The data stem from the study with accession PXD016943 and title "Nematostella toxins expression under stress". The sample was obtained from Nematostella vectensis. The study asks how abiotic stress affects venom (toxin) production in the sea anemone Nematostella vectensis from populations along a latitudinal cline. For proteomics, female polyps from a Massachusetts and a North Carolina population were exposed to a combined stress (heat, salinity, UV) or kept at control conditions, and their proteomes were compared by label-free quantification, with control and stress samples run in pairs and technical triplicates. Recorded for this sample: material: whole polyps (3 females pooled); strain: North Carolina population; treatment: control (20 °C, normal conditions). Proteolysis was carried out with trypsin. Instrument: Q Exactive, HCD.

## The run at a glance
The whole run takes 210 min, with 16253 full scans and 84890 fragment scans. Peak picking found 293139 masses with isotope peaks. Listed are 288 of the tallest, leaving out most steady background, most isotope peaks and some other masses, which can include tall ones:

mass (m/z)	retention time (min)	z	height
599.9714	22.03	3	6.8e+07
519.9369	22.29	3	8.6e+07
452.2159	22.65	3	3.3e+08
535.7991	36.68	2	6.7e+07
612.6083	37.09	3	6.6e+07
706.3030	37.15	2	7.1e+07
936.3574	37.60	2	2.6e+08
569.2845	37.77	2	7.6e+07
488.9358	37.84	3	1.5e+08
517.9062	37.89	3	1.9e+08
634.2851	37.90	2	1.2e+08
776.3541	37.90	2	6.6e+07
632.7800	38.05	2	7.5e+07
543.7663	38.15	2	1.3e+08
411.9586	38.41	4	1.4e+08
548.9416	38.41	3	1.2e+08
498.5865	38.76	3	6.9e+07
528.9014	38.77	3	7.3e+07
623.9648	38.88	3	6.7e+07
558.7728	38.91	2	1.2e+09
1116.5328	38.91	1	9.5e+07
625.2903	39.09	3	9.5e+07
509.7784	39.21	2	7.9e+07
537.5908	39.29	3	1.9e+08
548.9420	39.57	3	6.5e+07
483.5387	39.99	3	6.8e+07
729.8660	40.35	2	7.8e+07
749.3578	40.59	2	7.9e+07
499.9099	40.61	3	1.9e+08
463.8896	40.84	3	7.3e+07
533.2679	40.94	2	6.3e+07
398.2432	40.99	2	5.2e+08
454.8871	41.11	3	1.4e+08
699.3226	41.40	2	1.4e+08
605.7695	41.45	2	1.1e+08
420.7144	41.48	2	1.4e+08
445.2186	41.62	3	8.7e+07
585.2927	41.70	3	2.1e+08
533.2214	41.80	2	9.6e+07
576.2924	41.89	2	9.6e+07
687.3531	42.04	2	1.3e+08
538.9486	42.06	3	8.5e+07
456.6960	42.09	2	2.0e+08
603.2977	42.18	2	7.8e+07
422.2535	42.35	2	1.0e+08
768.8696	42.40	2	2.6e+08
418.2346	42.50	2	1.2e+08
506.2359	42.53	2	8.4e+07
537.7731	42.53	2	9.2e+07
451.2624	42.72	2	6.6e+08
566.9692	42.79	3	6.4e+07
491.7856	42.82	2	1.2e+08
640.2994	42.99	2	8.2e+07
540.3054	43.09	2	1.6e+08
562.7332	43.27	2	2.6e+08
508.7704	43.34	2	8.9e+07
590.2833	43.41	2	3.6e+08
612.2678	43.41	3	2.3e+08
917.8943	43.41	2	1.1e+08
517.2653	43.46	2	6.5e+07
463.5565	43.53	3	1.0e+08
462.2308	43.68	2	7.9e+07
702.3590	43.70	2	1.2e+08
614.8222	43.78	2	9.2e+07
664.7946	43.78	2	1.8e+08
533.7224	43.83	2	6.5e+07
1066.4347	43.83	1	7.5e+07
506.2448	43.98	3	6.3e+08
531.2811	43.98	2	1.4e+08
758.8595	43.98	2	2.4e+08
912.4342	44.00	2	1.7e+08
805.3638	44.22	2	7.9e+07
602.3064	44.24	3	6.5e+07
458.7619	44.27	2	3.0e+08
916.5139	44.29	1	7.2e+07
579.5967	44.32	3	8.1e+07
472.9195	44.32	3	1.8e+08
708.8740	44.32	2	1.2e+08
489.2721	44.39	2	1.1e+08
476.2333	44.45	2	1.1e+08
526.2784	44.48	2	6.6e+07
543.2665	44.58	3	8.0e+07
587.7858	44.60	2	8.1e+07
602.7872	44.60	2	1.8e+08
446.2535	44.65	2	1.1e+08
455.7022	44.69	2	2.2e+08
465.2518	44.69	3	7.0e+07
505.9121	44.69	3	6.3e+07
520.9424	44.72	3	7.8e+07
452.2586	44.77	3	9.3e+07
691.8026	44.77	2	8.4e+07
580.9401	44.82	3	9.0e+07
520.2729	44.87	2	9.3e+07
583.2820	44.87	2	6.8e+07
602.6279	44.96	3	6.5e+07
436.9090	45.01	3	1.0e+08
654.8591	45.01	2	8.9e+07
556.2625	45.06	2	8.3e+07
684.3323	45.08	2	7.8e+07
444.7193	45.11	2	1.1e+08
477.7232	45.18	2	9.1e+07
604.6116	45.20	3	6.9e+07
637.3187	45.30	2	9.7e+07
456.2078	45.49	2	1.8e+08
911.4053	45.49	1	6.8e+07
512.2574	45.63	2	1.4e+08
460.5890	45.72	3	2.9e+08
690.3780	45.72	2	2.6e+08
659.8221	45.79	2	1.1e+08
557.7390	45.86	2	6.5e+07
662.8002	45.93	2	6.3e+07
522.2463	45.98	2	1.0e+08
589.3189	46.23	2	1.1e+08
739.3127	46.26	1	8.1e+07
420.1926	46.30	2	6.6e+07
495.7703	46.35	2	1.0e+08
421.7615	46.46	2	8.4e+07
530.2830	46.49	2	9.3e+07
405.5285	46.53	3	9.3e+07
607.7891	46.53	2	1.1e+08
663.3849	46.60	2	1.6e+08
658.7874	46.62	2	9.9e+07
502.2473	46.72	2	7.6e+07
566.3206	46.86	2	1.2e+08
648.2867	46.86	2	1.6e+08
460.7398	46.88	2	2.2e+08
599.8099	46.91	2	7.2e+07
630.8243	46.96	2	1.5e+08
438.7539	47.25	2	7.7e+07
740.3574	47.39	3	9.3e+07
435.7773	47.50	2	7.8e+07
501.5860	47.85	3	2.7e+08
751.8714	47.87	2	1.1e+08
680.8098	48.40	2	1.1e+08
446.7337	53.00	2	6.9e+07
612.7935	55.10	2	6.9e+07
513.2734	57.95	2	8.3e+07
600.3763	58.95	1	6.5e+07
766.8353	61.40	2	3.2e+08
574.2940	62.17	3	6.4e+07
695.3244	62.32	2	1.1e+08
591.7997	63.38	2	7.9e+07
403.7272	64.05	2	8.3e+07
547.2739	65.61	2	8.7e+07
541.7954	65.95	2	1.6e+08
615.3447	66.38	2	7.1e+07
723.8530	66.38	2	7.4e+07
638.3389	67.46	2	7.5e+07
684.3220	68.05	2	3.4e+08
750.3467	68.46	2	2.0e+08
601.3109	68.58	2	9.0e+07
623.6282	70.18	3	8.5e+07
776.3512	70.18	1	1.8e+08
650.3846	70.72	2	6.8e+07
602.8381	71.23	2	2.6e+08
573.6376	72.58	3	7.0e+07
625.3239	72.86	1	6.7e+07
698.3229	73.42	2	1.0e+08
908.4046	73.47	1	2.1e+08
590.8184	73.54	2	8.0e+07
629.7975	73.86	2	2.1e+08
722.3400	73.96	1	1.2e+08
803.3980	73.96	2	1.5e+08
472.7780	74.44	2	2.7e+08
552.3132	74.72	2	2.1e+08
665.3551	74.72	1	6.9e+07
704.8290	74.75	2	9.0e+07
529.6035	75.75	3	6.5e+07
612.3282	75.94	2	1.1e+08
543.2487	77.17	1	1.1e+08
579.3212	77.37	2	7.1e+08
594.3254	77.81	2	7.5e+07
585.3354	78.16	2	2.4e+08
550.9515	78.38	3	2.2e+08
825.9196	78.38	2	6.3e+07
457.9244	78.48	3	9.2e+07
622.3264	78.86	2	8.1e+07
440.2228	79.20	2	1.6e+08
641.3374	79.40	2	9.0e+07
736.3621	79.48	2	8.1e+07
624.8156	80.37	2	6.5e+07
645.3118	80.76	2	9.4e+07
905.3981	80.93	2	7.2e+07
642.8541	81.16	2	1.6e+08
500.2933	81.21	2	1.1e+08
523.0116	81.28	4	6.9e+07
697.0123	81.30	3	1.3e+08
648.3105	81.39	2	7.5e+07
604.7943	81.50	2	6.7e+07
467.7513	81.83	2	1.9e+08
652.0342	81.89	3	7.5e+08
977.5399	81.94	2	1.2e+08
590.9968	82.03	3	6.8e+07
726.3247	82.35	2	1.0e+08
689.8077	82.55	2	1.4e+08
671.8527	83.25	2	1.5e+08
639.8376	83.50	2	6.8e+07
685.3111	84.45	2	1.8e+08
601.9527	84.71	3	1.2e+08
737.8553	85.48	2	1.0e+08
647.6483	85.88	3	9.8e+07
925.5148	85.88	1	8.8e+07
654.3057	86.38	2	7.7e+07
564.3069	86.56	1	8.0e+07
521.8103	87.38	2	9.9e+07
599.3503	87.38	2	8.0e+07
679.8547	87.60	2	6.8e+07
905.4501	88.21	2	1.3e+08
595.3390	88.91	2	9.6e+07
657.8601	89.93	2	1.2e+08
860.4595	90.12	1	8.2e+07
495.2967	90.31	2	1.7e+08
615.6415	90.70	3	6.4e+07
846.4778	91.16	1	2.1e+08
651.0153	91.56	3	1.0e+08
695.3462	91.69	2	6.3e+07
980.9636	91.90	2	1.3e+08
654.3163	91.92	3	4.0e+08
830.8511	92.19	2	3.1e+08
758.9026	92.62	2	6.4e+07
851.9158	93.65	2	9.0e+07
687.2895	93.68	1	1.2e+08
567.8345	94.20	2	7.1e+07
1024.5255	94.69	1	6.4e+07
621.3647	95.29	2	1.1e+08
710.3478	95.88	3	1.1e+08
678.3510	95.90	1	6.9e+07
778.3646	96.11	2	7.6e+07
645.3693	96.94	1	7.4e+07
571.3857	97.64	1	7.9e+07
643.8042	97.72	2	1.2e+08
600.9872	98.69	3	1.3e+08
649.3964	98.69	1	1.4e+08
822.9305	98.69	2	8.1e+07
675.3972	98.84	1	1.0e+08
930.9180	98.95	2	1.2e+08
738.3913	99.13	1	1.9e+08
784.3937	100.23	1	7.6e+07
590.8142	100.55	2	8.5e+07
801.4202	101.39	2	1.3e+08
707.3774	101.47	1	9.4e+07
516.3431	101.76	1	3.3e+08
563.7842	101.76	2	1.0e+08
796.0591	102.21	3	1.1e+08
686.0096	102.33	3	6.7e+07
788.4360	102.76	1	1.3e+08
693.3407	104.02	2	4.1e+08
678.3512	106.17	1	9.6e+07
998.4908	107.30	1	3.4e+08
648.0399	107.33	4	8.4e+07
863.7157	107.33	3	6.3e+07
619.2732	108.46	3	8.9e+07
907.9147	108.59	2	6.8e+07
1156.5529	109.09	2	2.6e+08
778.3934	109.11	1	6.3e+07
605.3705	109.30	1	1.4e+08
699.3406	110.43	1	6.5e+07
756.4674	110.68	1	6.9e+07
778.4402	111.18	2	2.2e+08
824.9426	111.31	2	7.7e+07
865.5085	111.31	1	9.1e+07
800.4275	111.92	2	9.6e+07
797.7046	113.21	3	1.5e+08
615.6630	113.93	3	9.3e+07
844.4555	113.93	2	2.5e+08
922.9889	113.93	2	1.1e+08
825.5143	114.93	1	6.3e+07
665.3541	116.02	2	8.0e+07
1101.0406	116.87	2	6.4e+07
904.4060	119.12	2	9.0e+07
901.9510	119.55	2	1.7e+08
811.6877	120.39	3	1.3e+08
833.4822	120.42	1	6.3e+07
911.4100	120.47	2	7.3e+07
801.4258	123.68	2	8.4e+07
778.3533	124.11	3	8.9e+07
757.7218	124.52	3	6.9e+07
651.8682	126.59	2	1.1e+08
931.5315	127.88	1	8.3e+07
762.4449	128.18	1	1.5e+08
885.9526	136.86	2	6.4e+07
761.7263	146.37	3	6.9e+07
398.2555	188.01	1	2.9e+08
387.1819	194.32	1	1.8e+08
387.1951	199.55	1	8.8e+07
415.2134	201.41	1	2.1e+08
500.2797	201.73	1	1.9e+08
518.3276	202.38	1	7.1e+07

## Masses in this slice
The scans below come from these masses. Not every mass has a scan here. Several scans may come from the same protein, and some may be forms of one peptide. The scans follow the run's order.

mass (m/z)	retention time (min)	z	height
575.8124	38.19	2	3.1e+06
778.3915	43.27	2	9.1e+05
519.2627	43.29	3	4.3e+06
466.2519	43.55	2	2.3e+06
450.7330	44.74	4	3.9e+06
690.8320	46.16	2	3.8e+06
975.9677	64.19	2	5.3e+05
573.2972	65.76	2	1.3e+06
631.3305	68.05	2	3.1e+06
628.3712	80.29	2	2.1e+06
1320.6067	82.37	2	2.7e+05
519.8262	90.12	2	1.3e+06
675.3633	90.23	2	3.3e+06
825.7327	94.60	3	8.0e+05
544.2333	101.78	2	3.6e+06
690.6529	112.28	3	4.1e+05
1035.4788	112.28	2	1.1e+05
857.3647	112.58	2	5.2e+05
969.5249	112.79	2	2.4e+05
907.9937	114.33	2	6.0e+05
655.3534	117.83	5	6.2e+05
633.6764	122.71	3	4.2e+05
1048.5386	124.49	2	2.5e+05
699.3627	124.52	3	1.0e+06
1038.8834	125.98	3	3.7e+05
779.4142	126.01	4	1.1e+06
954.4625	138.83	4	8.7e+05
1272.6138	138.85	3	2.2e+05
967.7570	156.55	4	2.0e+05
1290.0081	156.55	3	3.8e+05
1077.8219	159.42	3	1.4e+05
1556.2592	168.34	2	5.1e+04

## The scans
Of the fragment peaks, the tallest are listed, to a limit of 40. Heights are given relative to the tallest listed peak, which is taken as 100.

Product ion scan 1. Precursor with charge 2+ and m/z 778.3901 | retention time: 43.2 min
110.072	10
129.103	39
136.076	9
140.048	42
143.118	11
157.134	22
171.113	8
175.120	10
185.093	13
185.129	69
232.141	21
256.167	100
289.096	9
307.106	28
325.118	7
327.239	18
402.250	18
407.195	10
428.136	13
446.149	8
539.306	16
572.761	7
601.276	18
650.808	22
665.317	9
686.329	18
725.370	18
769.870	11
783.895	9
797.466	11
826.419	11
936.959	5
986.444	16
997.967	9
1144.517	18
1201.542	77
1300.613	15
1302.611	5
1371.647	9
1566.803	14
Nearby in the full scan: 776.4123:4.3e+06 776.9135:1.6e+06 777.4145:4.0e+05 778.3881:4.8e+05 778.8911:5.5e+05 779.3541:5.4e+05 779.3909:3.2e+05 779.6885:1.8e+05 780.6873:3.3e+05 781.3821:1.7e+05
Peptide candidates:
1. ALAVGGTC[+57.0215]TGEHGIGR, probability 0.99
Source protein: Probable D-lactate dehydrogenase, mitochondrial (NEMVEDRAFT_v1g173328, A7SQV7)
Labelled peaks:
* 256.167 = b3
* 1201.542 = y12
* 185.129 = b2
* 650.808 = y13++
* 157.134 = a2
* 232.141 = y2
* 686.329 = y14++
* 601.276 = y12++
* 1144.517 = y11
* 725.370 = y7
* 402.250 = y4
* 539.306 = y5
* 986.444 = y9
* 1300.613 = y13
* 143.118 = int AV-CO
* 769.870 = p-NH3++
* 826.419 = y8
* 175.120 = y1
* 110.072 = H immonium
* 1371.647 = y14
* 171.113 = int AV
* 572.761 = y11++

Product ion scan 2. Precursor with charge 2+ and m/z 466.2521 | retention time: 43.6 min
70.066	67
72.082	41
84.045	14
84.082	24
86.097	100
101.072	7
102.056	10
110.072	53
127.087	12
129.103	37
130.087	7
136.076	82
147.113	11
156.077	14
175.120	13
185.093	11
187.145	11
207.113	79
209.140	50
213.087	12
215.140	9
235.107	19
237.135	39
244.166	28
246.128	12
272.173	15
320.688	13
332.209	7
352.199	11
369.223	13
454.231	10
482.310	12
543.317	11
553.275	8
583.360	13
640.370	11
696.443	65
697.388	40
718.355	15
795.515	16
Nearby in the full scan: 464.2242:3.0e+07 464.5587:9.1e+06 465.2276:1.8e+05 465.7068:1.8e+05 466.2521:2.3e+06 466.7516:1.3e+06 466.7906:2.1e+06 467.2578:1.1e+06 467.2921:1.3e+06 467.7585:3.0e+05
Peptide candidates: unassigned

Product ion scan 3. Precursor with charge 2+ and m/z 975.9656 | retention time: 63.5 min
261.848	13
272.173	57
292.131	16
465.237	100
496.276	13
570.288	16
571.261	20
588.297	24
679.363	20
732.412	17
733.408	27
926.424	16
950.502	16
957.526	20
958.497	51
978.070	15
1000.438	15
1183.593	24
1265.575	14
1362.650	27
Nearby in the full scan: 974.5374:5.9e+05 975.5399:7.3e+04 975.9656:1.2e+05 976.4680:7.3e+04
Peptide candidates: unknown

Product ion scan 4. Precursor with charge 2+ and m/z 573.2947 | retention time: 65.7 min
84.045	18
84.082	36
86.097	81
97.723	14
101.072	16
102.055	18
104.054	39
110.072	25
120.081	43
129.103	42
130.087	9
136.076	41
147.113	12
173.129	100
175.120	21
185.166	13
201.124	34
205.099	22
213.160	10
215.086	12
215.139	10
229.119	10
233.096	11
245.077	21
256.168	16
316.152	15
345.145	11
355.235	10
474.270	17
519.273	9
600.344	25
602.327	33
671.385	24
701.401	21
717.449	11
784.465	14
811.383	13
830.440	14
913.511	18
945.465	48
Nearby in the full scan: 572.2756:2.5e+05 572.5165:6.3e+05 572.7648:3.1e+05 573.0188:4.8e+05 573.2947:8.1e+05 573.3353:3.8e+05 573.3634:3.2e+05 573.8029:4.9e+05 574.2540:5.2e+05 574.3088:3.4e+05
Peptide candidates:
1. SLDEVQGLER, probability 0.90
Source protein: U2A'/phosphoprotein 32 family A C-terminal domain-containing protein (NEMVEDRAFT_v1g236630, A7RTT8)
Labelled peaks:
* 173.129 = a2
* 86.097 = L/I immonium
* 945.465 = y8
* 201.124 = b2
* 602.327 = y5
* 701.401 = y6
* 245.077 = int DE
* 175.120 = y1
* 102.055 = E immonium
* 84.045 = E-H2O immonium
* 474.270 = y4
* 101.072 = Q immonium
* 316.152 = b3
* 830.440 = y7
* 229.119 = int LD

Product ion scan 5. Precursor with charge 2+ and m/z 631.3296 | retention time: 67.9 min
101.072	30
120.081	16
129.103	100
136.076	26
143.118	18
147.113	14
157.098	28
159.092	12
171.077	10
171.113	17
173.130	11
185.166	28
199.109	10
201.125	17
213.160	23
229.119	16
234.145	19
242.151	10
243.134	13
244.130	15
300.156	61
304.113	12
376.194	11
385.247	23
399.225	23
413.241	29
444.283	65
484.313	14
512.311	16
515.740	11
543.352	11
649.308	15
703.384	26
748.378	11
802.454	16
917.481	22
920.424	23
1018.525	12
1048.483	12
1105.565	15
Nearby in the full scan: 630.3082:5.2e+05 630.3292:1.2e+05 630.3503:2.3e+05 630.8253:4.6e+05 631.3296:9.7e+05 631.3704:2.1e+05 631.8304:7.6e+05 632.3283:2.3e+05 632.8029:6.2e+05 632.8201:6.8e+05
Peptide candidates:
1. GVSTDVC[+57.0215]VPISK, probability 0.99
Source protein: Probable D-lactate dehydrogenase, mitochondrial (NEMVEDRAFT_v1g173328, A7SQV7)
Labelled peaks:
* 129.103 = a2
* 444.283 = y4
* 157.098 = b2
* 703.384 = y6
* 917.481 = y8
* 234.145 = y2
* 802.454 = y7
* 1105.565 = y10
* 244.130 = b3
* 147.113 = y1
* 304.113 = int STD
* 1018.525 = y9
* 543.352 = y5

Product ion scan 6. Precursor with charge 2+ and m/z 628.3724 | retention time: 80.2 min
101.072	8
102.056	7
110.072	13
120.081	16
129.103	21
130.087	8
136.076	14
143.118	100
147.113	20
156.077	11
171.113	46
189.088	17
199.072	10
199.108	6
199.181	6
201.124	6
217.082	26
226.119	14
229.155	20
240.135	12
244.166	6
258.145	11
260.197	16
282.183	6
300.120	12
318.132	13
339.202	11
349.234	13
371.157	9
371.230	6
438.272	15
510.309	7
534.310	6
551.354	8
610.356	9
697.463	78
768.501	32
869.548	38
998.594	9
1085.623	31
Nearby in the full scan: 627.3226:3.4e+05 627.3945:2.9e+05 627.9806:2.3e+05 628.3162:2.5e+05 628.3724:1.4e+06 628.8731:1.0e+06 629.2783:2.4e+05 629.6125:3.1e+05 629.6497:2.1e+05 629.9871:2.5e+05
Peptide candidates:
1. GISETAPQLVIK, probability 0.99
Source protein: Hypoxia up-regulated protein 1 (NEMVEDRAFT_v1g172038, A7SM46)
Labelled peaks:
* 143.118 = a2
* 697.463 = y6
* 171.113 = b2
* 869.548 = y8
* 768.501 = y7
* 1085.623 = y10
* 217.082 = int SE
* 129.103 = y1-H2O
* 147.113 = y1
* 189.088 = int SE-CO
* 260.197 = y2
* 438.272 = int PQLV
* 226.119 = int PQ
* 349.234 = y6++
* 318.132 = int SET
* 300.120 = int SET-H2O
* 240.135 = b3-H2O
* 339.202 = int PQL
* 258.145 = b3
* 199.072 = int SE-H2O
* 998.594 = y9
* 551.354 = int PQLVI
* 130.087 = y1-NH3
* 101.072 = Q immonium
* 102.056 = E immonium
* 201.124 = int IS
* 534.310 = y10-H2O++

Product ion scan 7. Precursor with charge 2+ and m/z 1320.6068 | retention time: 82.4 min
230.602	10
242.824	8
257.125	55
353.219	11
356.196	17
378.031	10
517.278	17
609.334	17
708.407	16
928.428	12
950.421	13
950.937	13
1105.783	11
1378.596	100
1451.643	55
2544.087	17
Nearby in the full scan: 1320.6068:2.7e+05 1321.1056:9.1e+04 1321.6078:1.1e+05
Peptide candidates:
1. AGQVPGVVPTQQSHDEEEMEVTNGT selected as M+1, probability 0.45
2. AGQVPGVVPTQQSHDEEEMEVTN[+0.9840]GT, probability 0.15
3. something else, probability 0.40
Either deamidation, or the instrument picked a heavier isotope.
Source protein: U2A'/phosphoprotein 32 family A C-terminal domain-containing protein (NEMVEDRAFT_v1g236630, A7RTT8), if the peptide is right
Labelled peaks, taking the likeliest candidate:
* 257.125 = b3
* 356.196 = b4
* 609.334 = b7
* 708.407 = b8
* 353.219 = int VPGV

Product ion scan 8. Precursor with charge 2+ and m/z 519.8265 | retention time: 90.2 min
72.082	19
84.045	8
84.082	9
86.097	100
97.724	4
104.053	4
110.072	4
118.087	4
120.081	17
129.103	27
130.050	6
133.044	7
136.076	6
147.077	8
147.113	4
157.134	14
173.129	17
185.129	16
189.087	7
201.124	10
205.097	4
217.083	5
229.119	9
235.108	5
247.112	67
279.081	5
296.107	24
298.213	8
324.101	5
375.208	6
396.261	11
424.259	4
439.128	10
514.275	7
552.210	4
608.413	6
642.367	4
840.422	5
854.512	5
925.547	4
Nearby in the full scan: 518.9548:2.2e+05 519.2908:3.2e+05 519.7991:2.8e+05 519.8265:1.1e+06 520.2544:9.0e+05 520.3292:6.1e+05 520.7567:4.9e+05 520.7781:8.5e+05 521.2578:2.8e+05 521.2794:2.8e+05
Peptide candidates:
1. IAIVKPGIPM, probability 0.99
Source protein: Hypoxia up-regulated protein 1 (NEMVEDRAFT_v1g172038, A7SM46)
Labelled peaks:
* 86.097 = L/I immonium
* 247.112 = y2
* 72.082 = V immonium
* 185.129 = b2
* 157.134 = a2
* 396.261 = int KPGI
* 84.082 = K-NH3 immonium
* 298.213 = b3
* 514.275 = y5
* 854.512 = y8
* 925.547 = y9
* 642.367 = y6
* 104.053 = M immonium

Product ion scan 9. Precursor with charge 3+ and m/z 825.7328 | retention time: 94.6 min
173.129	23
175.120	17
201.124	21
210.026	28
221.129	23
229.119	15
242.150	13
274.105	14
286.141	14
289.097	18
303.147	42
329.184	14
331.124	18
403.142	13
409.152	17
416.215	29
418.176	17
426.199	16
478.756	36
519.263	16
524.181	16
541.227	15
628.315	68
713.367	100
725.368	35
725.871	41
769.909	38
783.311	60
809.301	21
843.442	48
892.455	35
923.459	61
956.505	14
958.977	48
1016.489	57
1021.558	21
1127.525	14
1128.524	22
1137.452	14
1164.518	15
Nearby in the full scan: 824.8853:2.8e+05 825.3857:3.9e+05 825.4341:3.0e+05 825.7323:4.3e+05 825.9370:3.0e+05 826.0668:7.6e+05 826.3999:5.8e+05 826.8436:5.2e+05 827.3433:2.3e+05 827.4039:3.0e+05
Peptide candidates:
1. SADGLDAC[+57.0215]FIGIPSDAGASNRPGAR, probability 0.90
Source protein: Agmatinase (NEMVEDRAFT_v1g105113, A7S529)
Labelled peaks:
* 713.367 = y15++
* 628.315 = y13++
* 923.459 = y18++
* 1016.489 = y20++
* 958.977 = y19++
* 843.442 = y17++
* 769.909 = y16++
* 478.756 = y10++
* 201.124 = int LD-CO
* 331.124 = b4
* 175.120 = y1
* 426.199 = b5-H2O
* 541.227 = b6-H2O
* 229.119 = int LD
* 956.505 = y10
* 286.141 = int DGL
* 274.105 = b3

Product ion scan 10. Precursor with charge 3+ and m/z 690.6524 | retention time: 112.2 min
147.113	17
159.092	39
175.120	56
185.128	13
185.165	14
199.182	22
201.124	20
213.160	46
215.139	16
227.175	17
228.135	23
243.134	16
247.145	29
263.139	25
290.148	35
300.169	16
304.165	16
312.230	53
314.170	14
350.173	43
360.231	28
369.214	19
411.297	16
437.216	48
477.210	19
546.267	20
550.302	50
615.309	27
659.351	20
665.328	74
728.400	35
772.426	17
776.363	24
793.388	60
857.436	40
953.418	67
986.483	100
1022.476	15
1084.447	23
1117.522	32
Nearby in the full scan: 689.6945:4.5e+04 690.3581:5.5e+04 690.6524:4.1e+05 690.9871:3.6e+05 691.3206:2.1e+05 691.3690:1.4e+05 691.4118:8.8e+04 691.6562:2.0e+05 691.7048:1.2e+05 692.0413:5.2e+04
Peptide candidates:
1. VTREELEEMC[+57.0215]QDLFDR, probability 0.99
Source protein: Hypoxia up-regulated protein 1 (NEMVEDRAFT_v1g172038, A7SM46)
Labelled peaks:
* 986.483 = b8
* 665.328 = y5
* 953.418 = y7
* 793.388 = y6
* 175.120 = y1
* 550.302 = y4
* 437.216 = y3
* 857.436 = b7
* 728.400 = b6
* 290.148 = y2
* 1117.522 = b9
* 615.309 = b5
* 776.363 = y6-NH3
* 201.124 = b2
* 477.210 = y7++
* 215.139 = int EL-CO
* 243.134 = int EL

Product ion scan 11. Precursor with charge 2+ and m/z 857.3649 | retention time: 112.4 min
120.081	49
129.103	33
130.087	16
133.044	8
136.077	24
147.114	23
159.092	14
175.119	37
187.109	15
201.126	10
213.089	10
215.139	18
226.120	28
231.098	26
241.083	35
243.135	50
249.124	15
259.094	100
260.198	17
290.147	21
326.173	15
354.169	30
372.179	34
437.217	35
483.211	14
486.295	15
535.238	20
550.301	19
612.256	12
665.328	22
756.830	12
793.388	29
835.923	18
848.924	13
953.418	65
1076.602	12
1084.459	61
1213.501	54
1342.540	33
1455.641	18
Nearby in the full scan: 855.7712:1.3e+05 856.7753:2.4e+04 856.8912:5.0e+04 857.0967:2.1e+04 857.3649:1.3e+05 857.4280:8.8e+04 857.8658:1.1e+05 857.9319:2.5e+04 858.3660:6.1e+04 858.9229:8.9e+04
Compared with scan 10, the neutral mass is about 356.22 Da lighter. The peaks in common include that scan's y1, y2, y3, y4, y5, y6 and y7. Shifted by that mass: that scan's b5 to 259.094 (b2 here), b6 to 372.179 (b3 here).
Peptide candidates:
1. EELEEMC[+57.0215]QDLFDR, probability 0.99
Source protein: Hypoxia up-regulated protein 1 (NEMVEDRAFT_v1g172038, A7SM46)
Labelled peaks:
* 259.094 = b2
* 953.418 = y7
* 1084.459 = y8
* 1213.501 = y9
* 243.135 = int EL
* 120.081 = F immonium
* 175.119 = y1
* 437.217 = y3
* 241.083 = b2-H2O
* 372.179 = b3
* 1342.540 = y10
* 354.169 = b3-H2O
* 793.388 = y6
* 231.098 = a2
* 665.328 = y5
* 290.147 = y2
* 550.301 = y4
* 1455.641 = y11
* 215.139 = int EL-CO
* 483.211 = b4-H2O
* 612.256 = b5-H2O
* 133.044 = C(cam) immonium

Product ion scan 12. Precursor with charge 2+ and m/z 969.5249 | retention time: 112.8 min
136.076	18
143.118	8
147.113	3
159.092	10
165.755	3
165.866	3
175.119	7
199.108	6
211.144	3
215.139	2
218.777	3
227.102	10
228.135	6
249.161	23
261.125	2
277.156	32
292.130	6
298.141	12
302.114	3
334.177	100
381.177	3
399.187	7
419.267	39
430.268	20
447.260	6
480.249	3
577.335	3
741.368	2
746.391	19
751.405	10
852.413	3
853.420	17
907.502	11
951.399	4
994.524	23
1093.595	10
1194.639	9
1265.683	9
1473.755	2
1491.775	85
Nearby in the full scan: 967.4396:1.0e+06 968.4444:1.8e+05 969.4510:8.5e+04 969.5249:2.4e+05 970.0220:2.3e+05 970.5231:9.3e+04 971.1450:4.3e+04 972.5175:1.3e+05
Peptide candidates:
1. LYGIPEATVSGVSSFPSVK, probability 0.99
Source protein: Probable D-lactate dehydrogenase, mitochondrial (NEMVEDRAFT_v1g173328, A7SQV7)
Labelled peaks:
* 334.177 = b3
* 1491.775 = y15
* 419.267 = a4
* 277.156 = b2
* 994.524 = y10
* 249.161 = a2
* 430.268 = y4
* 746.391 = y15++
* 136.076 = Y immonium
* 298.141 = int PEA
* 907.502 = y9
* 227.102 = int PE
* 1093.595 = y11
* 751.405 = y7
* 1265.683 = y13
* 1194.639 = y12
* 399.187 = int PEAT
* 199.108 = int PE-CO
* 447.260 = b4
* 147.113 = y1
* 577.335 = y5
* 211.144 = int IP
* 1473.755 = y15-H2O

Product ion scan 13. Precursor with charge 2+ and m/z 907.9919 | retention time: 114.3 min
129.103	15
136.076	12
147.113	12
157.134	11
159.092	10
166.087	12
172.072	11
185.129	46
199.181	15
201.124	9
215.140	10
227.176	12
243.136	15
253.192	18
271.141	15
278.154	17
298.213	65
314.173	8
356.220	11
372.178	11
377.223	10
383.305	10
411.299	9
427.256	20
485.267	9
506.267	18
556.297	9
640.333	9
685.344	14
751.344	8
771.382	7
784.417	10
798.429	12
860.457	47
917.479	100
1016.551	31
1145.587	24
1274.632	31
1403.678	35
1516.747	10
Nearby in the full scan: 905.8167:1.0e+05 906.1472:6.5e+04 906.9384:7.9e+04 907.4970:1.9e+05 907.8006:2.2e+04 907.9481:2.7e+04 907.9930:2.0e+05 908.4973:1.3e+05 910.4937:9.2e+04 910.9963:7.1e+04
Peptide candidates:
1. LALLEEEVGPSGIEVMK selected as M+1, probability 0.99
Source protein: Probable D-lactate dehydrogenase, mitochondrial (NEMVEDRAFT_v1g173328, A7SQV7)
Labelled peaks:
* 917.479 = y9
* 298.213 = b3
* 860.457 = y8
* 185.129 = b2
* 1403.678 = y13
* 1016.551 = y10
* 1274.632 = y12
* 1145.587 = y11
* 427.256 = int ALLE
* 506.267 = y4
* 278.154 = y2
* 243.136 = int LE
* 199.181 = int LL-CO
* 129.103 = y1-H2O
* 147.113 = y1
* 227.176 = int LL
* 798.429 = b7
* 372.178 = int LEE
* 356.220 = int LLE
* 157.134 = a2
* 383.305 = a4
* 215.140 = int LE-CO
* 377.223 = y3
* 411.299 = b4

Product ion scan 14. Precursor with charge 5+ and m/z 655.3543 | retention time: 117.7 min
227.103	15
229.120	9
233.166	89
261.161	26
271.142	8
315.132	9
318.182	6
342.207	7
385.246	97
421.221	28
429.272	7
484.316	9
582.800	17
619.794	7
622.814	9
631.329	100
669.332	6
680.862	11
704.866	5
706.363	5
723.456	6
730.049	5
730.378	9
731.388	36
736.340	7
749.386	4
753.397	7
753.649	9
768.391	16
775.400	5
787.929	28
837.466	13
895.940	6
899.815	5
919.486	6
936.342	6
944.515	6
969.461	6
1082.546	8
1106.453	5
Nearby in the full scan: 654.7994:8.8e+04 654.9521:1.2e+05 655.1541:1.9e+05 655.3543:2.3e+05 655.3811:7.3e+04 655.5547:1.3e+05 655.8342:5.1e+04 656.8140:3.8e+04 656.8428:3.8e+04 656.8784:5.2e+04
Peptide candidates:
1. FIGEQFADHPIKDVVLTVPPFFNQAERR selected as M+2, probability 0.90
Source protein: Hypoxia up-regulated protein 1 (NEMVEDRAFT_v1g172038, A7SM46)
Labelled peaks:
* 631.329 = y10++
* 233.166 = a2
* 731.388 = y12++
* 421.221 = y10+++
* 787.929 = y13++
* 261.161 = b2
* 582.800 = y9++
* 837.466 = y14++
* 680.862 = y11++
* 622.814 = y10-NH3++
* 315.132 = int GEQ
* 619.794 = b11-NH3++
* 944.515 = y16++
* 318.182 = b3

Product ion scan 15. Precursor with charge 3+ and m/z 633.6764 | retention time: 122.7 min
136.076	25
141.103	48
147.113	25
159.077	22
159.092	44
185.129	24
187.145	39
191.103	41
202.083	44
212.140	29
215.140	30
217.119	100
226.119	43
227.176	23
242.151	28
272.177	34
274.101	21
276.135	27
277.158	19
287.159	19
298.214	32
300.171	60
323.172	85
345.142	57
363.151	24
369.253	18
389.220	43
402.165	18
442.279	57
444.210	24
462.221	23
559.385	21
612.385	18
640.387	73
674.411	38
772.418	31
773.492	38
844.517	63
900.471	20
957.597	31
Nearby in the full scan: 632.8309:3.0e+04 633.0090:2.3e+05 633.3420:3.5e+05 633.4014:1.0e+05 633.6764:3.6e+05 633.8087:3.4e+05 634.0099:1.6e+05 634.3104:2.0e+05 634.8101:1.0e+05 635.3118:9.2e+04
Peptide candidates:
1. SAVDATVEILQC[+57.0215]GIPVAR, probability 0.90
Source protein: Probable D-lactate dehydrogenase, mitochondrial (NEMVEDRAFT_v1g173328, A7SQV7)
Labelled peaks:
* 442.279 = y4
* 772.418 = y7
* 444.210 = b5
* 159.077 = b2
* 900.471 = y8
* 612.385 = y6

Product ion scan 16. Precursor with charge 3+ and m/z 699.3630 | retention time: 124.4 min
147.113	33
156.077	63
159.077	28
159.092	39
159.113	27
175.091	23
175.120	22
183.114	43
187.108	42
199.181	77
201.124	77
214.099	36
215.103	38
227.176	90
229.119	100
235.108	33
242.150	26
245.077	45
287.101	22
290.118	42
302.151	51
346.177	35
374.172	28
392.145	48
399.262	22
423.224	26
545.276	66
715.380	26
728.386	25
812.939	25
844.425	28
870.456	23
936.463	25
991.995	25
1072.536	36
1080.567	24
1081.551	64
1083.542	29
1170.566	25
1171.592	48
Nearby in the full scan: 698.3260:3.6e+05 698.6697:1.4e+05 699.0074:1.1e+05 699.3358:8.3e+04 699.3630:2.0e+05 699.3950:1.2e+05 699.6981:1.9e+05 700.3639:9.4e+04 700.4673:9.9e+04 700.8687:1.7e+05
Peptide candidates:
1. LDENGLFNIDKVESVFEK, probability 0.90
Source protein: Hypoxia up-regulated protein 1 (NEMVEDRAFT_v1g172038, A7SM46)
Labelled peaks:
* 229.119 = b2
* 201.124 = a2
* 147.113 = y1
* 423.224 = y3
* 991.995 = y17++
* 812.939 = y14++
* 1080.567 = y9

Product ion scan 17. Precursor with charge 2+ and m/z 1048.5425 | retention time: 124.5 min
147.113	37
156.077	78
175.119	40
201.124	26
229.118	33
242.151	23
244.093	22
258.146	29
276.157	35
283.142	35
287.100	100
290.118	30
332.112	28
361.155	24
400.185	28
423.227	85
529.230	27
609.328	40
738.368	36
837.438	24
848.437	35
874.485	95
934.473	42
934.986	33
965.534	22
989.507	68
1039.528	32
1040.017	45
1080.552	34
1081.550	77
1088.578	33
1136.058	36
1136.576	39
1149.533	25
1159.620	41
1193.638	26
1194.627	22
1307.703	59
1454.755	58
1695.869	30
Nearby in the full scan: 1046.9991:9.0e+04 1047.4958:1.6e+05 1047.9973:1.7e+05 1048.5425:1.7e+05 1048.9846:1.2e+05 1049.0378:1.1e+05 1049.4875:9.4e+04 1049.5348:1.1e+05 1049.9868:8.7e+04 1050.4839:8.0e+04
Same neutral mass as scan 16, in a different charge state and at about the same time. Shared peaks include that scan's b2, y1, y3 and y9.
Peptide candidates:
1. LDENGLFNIDKVESVFEK, probability 0.99
Source protein: Hypoxia up-regulated protein 1 (NEMVEDRAFT_v1g172038, A7SM46)
Labelled peaks:
* 423.227 = y3
* 1307.703 = y11
* 1454.755 = y12
* 1040.017 = p-NH3++
* 934.473 = y16++
* 609.328 = y5
* 147.113 = y1
* 738.368 = y6
* 276.157 = y2
* 1080.552 = y9
* 229.118 = b2
* 1039.528 = p-H2O++
* 258.146 = y2-H2O
* 529.230 = b5
* 201.124 = a2
* 1193.638 = y10
* 837.438 = y7
* 965.534 = y8
* 244.093 = int EN

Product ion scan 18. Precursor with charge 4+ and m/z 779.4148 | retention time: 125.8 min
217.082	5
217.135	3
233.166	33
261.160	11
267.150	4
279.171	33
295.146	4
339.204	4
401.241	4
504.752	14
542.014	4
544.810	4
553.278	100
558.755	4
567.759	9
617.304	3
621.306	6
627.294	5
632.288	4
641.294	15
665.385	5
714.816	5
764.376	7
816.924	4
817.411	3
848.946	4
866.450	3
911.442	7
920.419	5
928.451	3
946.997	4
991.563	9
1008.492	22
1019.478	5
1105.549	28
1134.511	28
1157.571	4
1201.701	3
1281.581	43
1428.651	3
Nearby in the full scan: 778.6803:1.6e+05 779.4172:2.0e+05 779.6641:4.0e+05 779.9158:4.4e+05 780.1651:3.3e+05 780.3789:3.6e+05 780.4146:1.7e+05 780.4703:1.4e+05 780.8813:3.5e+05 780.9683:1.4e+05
Peptide candidates:
1. FIGEQFADHPIKDVVLTVPPFFNQAER, probability 0.90
Source protein: Hypoxia up-regulated protein 1 (NEMVEDRAFT_v1g172038, A7SM46)
Labelled peaks:
* 553.278 = y9++
* 233.166 = a2
* 1105.549 = y9
* 1008.492 = y8
* 504.752 = y8++
* 261.160 = b2
* 911.442 = y7
* 764.376 = y6
* 267.150 = int FF-CO
* 295.146 = int FF
* 946.997 = b17-H2O++
* 848.946 = b15++
* 617.304 = y5

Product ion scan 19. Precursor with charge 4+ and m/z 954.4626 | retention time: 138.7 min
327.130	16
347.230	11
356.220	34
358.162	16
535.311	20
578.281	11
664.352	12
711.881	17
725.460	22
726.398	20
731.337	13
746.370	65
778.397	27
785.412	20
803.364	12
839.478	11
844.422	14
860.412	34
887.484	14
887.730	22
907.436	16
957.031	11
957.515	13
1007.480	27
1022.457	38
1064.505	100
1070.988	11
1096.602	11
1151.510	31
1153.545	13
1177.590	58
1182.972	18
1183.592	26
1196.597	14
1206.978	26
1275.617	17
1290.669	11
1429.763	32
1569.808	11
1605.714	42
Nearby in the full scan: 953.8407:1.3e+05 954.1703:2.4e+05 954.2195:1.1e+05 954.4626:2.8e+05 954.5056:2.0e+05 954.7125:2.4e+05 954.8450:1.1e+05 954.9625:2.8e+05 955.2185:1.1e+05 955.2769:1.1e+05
Peptide candidates:
1. LDENGLFNIDKVESVFEKMPEDIEDENESTLSK selected as M+1, probability 0.85
2. something else, probability 0.15
Source protein: Hypoxia up-regulated protein 1 (NEMVEDRAFT_v1g172038, A7SM46)
Labelled peaks:
* 1605.714 = y14
* 1022.457 = y9
* 1151.510 = y10
* 778.397 = y7
* 535.311 = y5
* 1275.617 = b22++
* 358.162 = b3
* 907.436 = y8
* 664.352 = y6
* 803.364 = y14++
* 1070.988 = y18++
* 347.230 = y3

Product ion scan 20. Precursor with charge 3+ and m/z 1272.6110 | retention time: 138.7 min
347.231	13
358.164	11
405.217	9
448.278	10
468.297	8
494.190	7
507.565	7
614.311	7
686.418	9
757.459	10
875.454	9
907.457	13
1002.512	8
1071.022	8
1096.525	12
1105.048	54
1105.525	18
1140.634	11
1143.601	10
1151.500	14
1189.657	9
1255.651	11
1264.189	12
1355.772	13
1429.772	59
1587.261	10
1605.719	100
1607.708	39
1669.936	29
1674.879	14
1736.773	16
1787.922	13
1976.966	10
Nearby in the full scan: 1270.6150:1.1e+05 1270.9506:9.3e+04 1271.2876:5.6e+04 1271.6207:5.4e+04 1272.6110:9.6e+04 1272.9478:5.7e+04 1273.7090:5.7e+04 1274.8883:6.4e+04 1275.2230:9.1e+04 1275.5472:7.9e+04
Peptide candidates:
1. LDENGLFNIDKVESVFEKMPEDIEDENESTLSK selected as M+2, probability 0.45
2. LDEN[+0.9840]GLFNIDKVESVFEKMPEDIEDENESTLSK selected as M+1, probability 0.10
3. something else, probability 0.45
Either deamidation, or the instrument picked a heavier isotope.
Source protein: Hypoxia up-regulated protein 1 (NEMVEDRAFT_v1g172038, A7SM46), if the peptide is right
Labelled peaks, taking the likeliest candidate:
* 1605.719 = y14
* 1105.048 = b19++
* 1736.773 = y15
* 1151.500 = y10
* 347.231 = y3
* 1096.525 = b19-NH3++
* 358.164 = b3
* 448.278 = y4
* 405.217 = int FEK

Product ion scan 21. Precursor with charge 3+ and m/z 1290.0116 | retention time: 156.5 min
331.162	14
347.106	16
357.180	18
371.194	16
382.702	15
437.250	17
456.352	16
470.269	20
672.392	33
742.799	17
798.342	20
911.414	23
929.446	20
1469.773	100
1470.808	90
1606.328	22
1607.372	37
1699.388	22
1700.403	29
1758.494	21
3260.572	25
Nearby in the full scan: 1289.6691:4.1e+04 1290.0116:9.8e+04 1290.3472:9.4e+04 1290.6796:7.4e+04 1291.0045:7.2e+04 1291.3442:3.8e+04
Peptide candidates:
1. VAEGLGEC[+57.0215]LPNLESIILTNNAMQELKDLEPLESVK selected as M+1, probability 0.60
2. something else, probability 0.40
Source protein: U2A'/phosphoprotein 32 family A C-terminal domain-containing protein (NEMVEDRAFT_v1g236630, A7RTT8), if the peptide is right
Labelled peaks:
* 1469.773 = y26++
* 672.392 = y6
* 911.414 = b9-H2O
* 1606.328 = y28++
* 1699.388 = y30++
* 929.446 = b9
* 798.342 = b8-H2O
* 470.269 = b5
* 357.180 = b4
* 371.194 = int QEL
* 347.106 = int GEC[+57.0215]

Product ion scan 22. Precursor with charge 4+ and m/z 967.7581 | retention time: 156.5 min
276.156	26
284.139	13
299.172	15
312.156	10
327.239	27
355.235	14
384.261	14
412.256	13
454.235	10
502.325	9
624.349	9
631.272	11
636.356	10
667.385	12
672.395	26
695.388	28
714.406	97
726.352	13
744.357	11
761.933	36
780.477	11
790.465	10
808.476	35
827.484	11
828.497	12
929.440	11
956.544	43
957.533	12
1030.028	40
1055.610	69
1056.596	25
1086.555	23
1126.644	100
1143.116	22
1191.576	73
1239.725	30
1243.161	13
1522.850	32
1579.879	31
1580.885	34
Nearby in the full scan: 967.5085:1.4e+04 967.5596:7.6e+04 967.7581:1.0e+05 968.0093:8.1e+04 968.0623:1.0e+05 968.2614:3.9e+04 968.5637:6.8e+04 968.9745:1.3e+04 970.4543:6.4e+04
Peptide candidates:
1. VAEGLGEC[+57.0215]LPNLESIILTNNAMQELKDLEPLESVK selected as M+1, probability 0.55
2. something else, probability 0.45
Source protein: U2A'/phosphoprotein 32 family A C-terminal domain-containing protein (NEMVEDRAFT_v1g236630, A7RTT8), if the peptide is right
Labelled peaks:
* 1030.028 = y18++
* 672.395 = y6
* 1086.555 = y19++
* 1143.116 = y20++
* 1243.161 = y22++
* 929.440 = b9

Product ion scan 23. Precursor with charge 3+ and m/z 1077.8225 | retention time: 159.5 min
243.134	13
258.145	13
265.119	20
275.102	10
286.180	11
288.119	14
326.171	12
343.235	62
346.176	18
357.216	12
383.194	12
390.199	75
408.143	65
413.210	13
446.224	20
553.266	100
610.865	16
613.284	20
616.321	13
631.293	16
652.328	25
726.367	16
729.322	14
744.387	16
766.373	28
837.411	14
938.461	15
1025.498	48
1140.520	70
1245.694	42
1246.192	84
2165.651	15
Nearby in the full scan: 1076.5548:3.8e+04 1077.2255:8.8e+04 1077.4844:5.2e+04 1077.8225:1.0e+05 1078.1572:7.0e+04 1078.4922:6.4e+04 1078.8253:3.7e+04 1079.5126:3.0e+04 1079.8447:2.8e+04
Peptide candidates:
1. ETISEALTAASDWLDEDGWDSTANVYNEK selected as M+1, probability 0.90
Source protein: Hypoxia up-regulated protein 1 (NEMVEDRAFT_v1g172038, A7SM46)
Labelled peaks:
* 553.266 = y4
* 390.199 = y3
* 1140.520 = y10
* 1025.498 = y9
* 766.373 = y6
* 652.328 = y5
* 613.284 = b6-H2O
* 744.387 = b7
* 631.293 = b6
* 726.367 = b7-H2O
* 938.461 = y8
* 288.119 = int SEA
* 837.411 = y7
* 413.210 = b4-H2O
* 258.145 = y2-H2O
* 357.216 = int ALTA
* 326.171 = b3-H2O

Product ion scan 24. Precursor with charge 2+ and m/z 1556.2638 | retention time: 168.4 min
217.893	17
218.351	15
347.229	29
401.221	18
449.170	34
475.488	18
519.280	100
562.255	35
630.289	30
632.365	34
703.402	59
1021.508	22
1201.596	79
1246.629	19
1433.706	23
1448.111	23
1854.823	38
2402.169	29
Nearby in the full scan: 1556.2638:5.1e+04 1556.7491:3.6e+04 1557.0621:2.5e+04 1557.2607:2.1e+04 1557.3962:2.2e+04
Peptide candidates: not identified

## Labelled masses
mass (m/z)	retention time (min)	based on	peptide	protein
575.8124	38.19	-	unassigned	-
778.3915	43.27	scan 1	ALAVGGTC[+57.0215]TGEHGIGR	Probable D-lactate dehydrogenase, mitochondrial (A7SQV7)
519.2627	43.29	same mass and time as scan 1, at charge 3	ALAVGGTC[+57.0215]TGEHGIGR	Probable D-lactate dehydrogenase, mitochondrial (A7SQV7)
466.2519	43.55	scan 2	unassigned	-
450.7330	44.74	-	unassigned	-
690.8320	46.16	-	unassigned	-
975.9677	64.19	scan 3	unassigned	-
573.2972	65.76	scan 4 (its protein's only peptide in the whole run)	SLDEVQGLER	U2A'/phosphoprotein 32 family A C-terminal domain-containing protein (A7RTT8) (rests on one peptide)
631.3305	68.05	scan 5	GVSTDVC[+57.0215]VPISK	Probable D-lactate dehydrogenase, mitochondrial (A7SQV7)
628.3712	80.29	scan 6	GISETAPQLVIK	Hypoxia up-regulated protein 1 (A7SM46)
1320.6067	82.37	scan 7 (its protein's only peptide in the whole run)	AGQVPGVVPTQQSHDEEEMEVTNGT selected as M+1 (only a guess)	U2A'/phosphoprotein 32 family A C-terminal domain-containing protein (A7RTT8), if the peptide is right (rests on one peptide)
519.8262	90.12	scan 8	IAIVKPGIPM	Hypoxia up-regulated protein 1 (A7SM46)
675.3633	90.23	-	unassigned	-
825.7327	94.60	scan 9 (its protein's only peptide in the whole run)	SADGLDAC[+57.0215]FIGIPSDAGASNRPGAR	Agmatinase (A7S529) (rests on one peptide)
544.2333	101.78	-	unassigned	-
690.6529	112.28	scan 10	VTREELEEMC[+57.0215]QDLFDR	Hypoxia up-regulated protein 1 (A7SM46)
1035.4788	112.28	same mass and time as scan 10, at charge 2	VTREELEEMC[+57.0215]QDLFDR	Hypoxia up-regulated protein 1 (A7SM46)
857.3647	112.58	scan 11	EELEEMC[+57.0215]QDLFDR	Hypoxia up-regulated protein 1 (A7SM46)
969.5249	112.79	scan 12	LYGIPEATVSGVSSFPSVK	Probable D-lactate dehydrogenase, mitochondrial (A7SQV7)
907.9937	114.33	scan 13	LALLEEEVGPSGIEVMK selected as M+1	Probable D-lactate dehydrogenase, mitochondrial (A7SQV7)
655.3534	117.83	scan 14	FIGEQFADHPIKDVVLTVPPFFNQAERR selected as M+2	Hypoxia up-regulated protein 1 (A7SM46)
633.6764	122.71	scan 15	SAVDATVEILQC[+57.0215]GIPVAR	Probable D-lactate dehydrogenase, mitochondrial (A7SQV7)
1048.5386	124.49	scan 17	LDENGLFNIDKVESVFEK	Hypoxia up-regulated protein 1 (A7SM46)
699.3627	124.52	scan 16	LDENGLFNIDKVESVFEK	Hypoxia up-regulated protein 1 (A7SM46)
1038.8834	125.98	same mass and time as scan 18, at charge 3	FIGEQFADHPIKDVVLTVPPFFNQAER	Hypoxia up-regulated protein 1 (A7SM46)
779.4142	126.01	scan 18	FIGEQFADHPIKDVVLTVPPFFNQAER	Hypoxia up-regulated protein 1 (A7SM46)
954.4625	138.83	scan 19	LDENGLFNIDKVESVFEKMPEDIEDENESTLSK selected as M+1	Hypoxia up-regulated protein 1 (A7SM46)
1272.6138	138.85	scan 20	LDENGLFNIDKVESVFEKMPEDIEDENESTLSK selected as M+2 (only a guess)	Hypoxia up-regulated protein 1 (A7SM46), if the peptide is right
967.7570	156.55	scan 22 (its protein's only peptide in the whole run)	VAEGLGEC[+57.0215]LPNLESIILTNNAMQELKDLEPLESVK selected as M+1 (uncertain)	U2A'/phosphoprotein 32 family A C-terminal domain-containing protein (A7RTT8), if the peptide is right (rests on one peptide)
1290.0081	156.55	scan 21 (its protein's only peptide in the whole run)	VAEGLGEC[+57.0215]LPNLESIILTNNAMQELKDLEPLESVK selected as M+1 (uncertain)	U2A'/phosphoprotein 32 family A C-terminal domain-containing protein (A7RTT8), if the peptide is right (rests on one peptide)
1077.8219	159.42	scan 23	ETISEALTAASDWLDEDGWDSTANVYNEK selected as M+1	Hypoxia up-regulated protein 1 (A7SM46)
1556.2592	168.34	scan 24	unassigned	-

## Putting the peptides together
- Scans 1, 5, 12, 13 and 15: 5 peptides of Probable D-lactate dehydrogenase, mitochondrial (NEMVEDRAFT_v1g173328, A7SQV7). These scans cover residues 247-283, 371-382, 440-455 and 458-474 of its 494 residues.
- Scans 6, 8, 10, 11, 14, 16, 17, 18, 19 and 23: 9 peptides of Hypoxia up-regulated protein 1 (NEMVEDRAFT_v1g172038, A7SM46). These scans cover residues 41-50, 153-180, 249-260, 339-354, 543-575 and 780-808 of its 938 residues. Scan 20 may belong here too.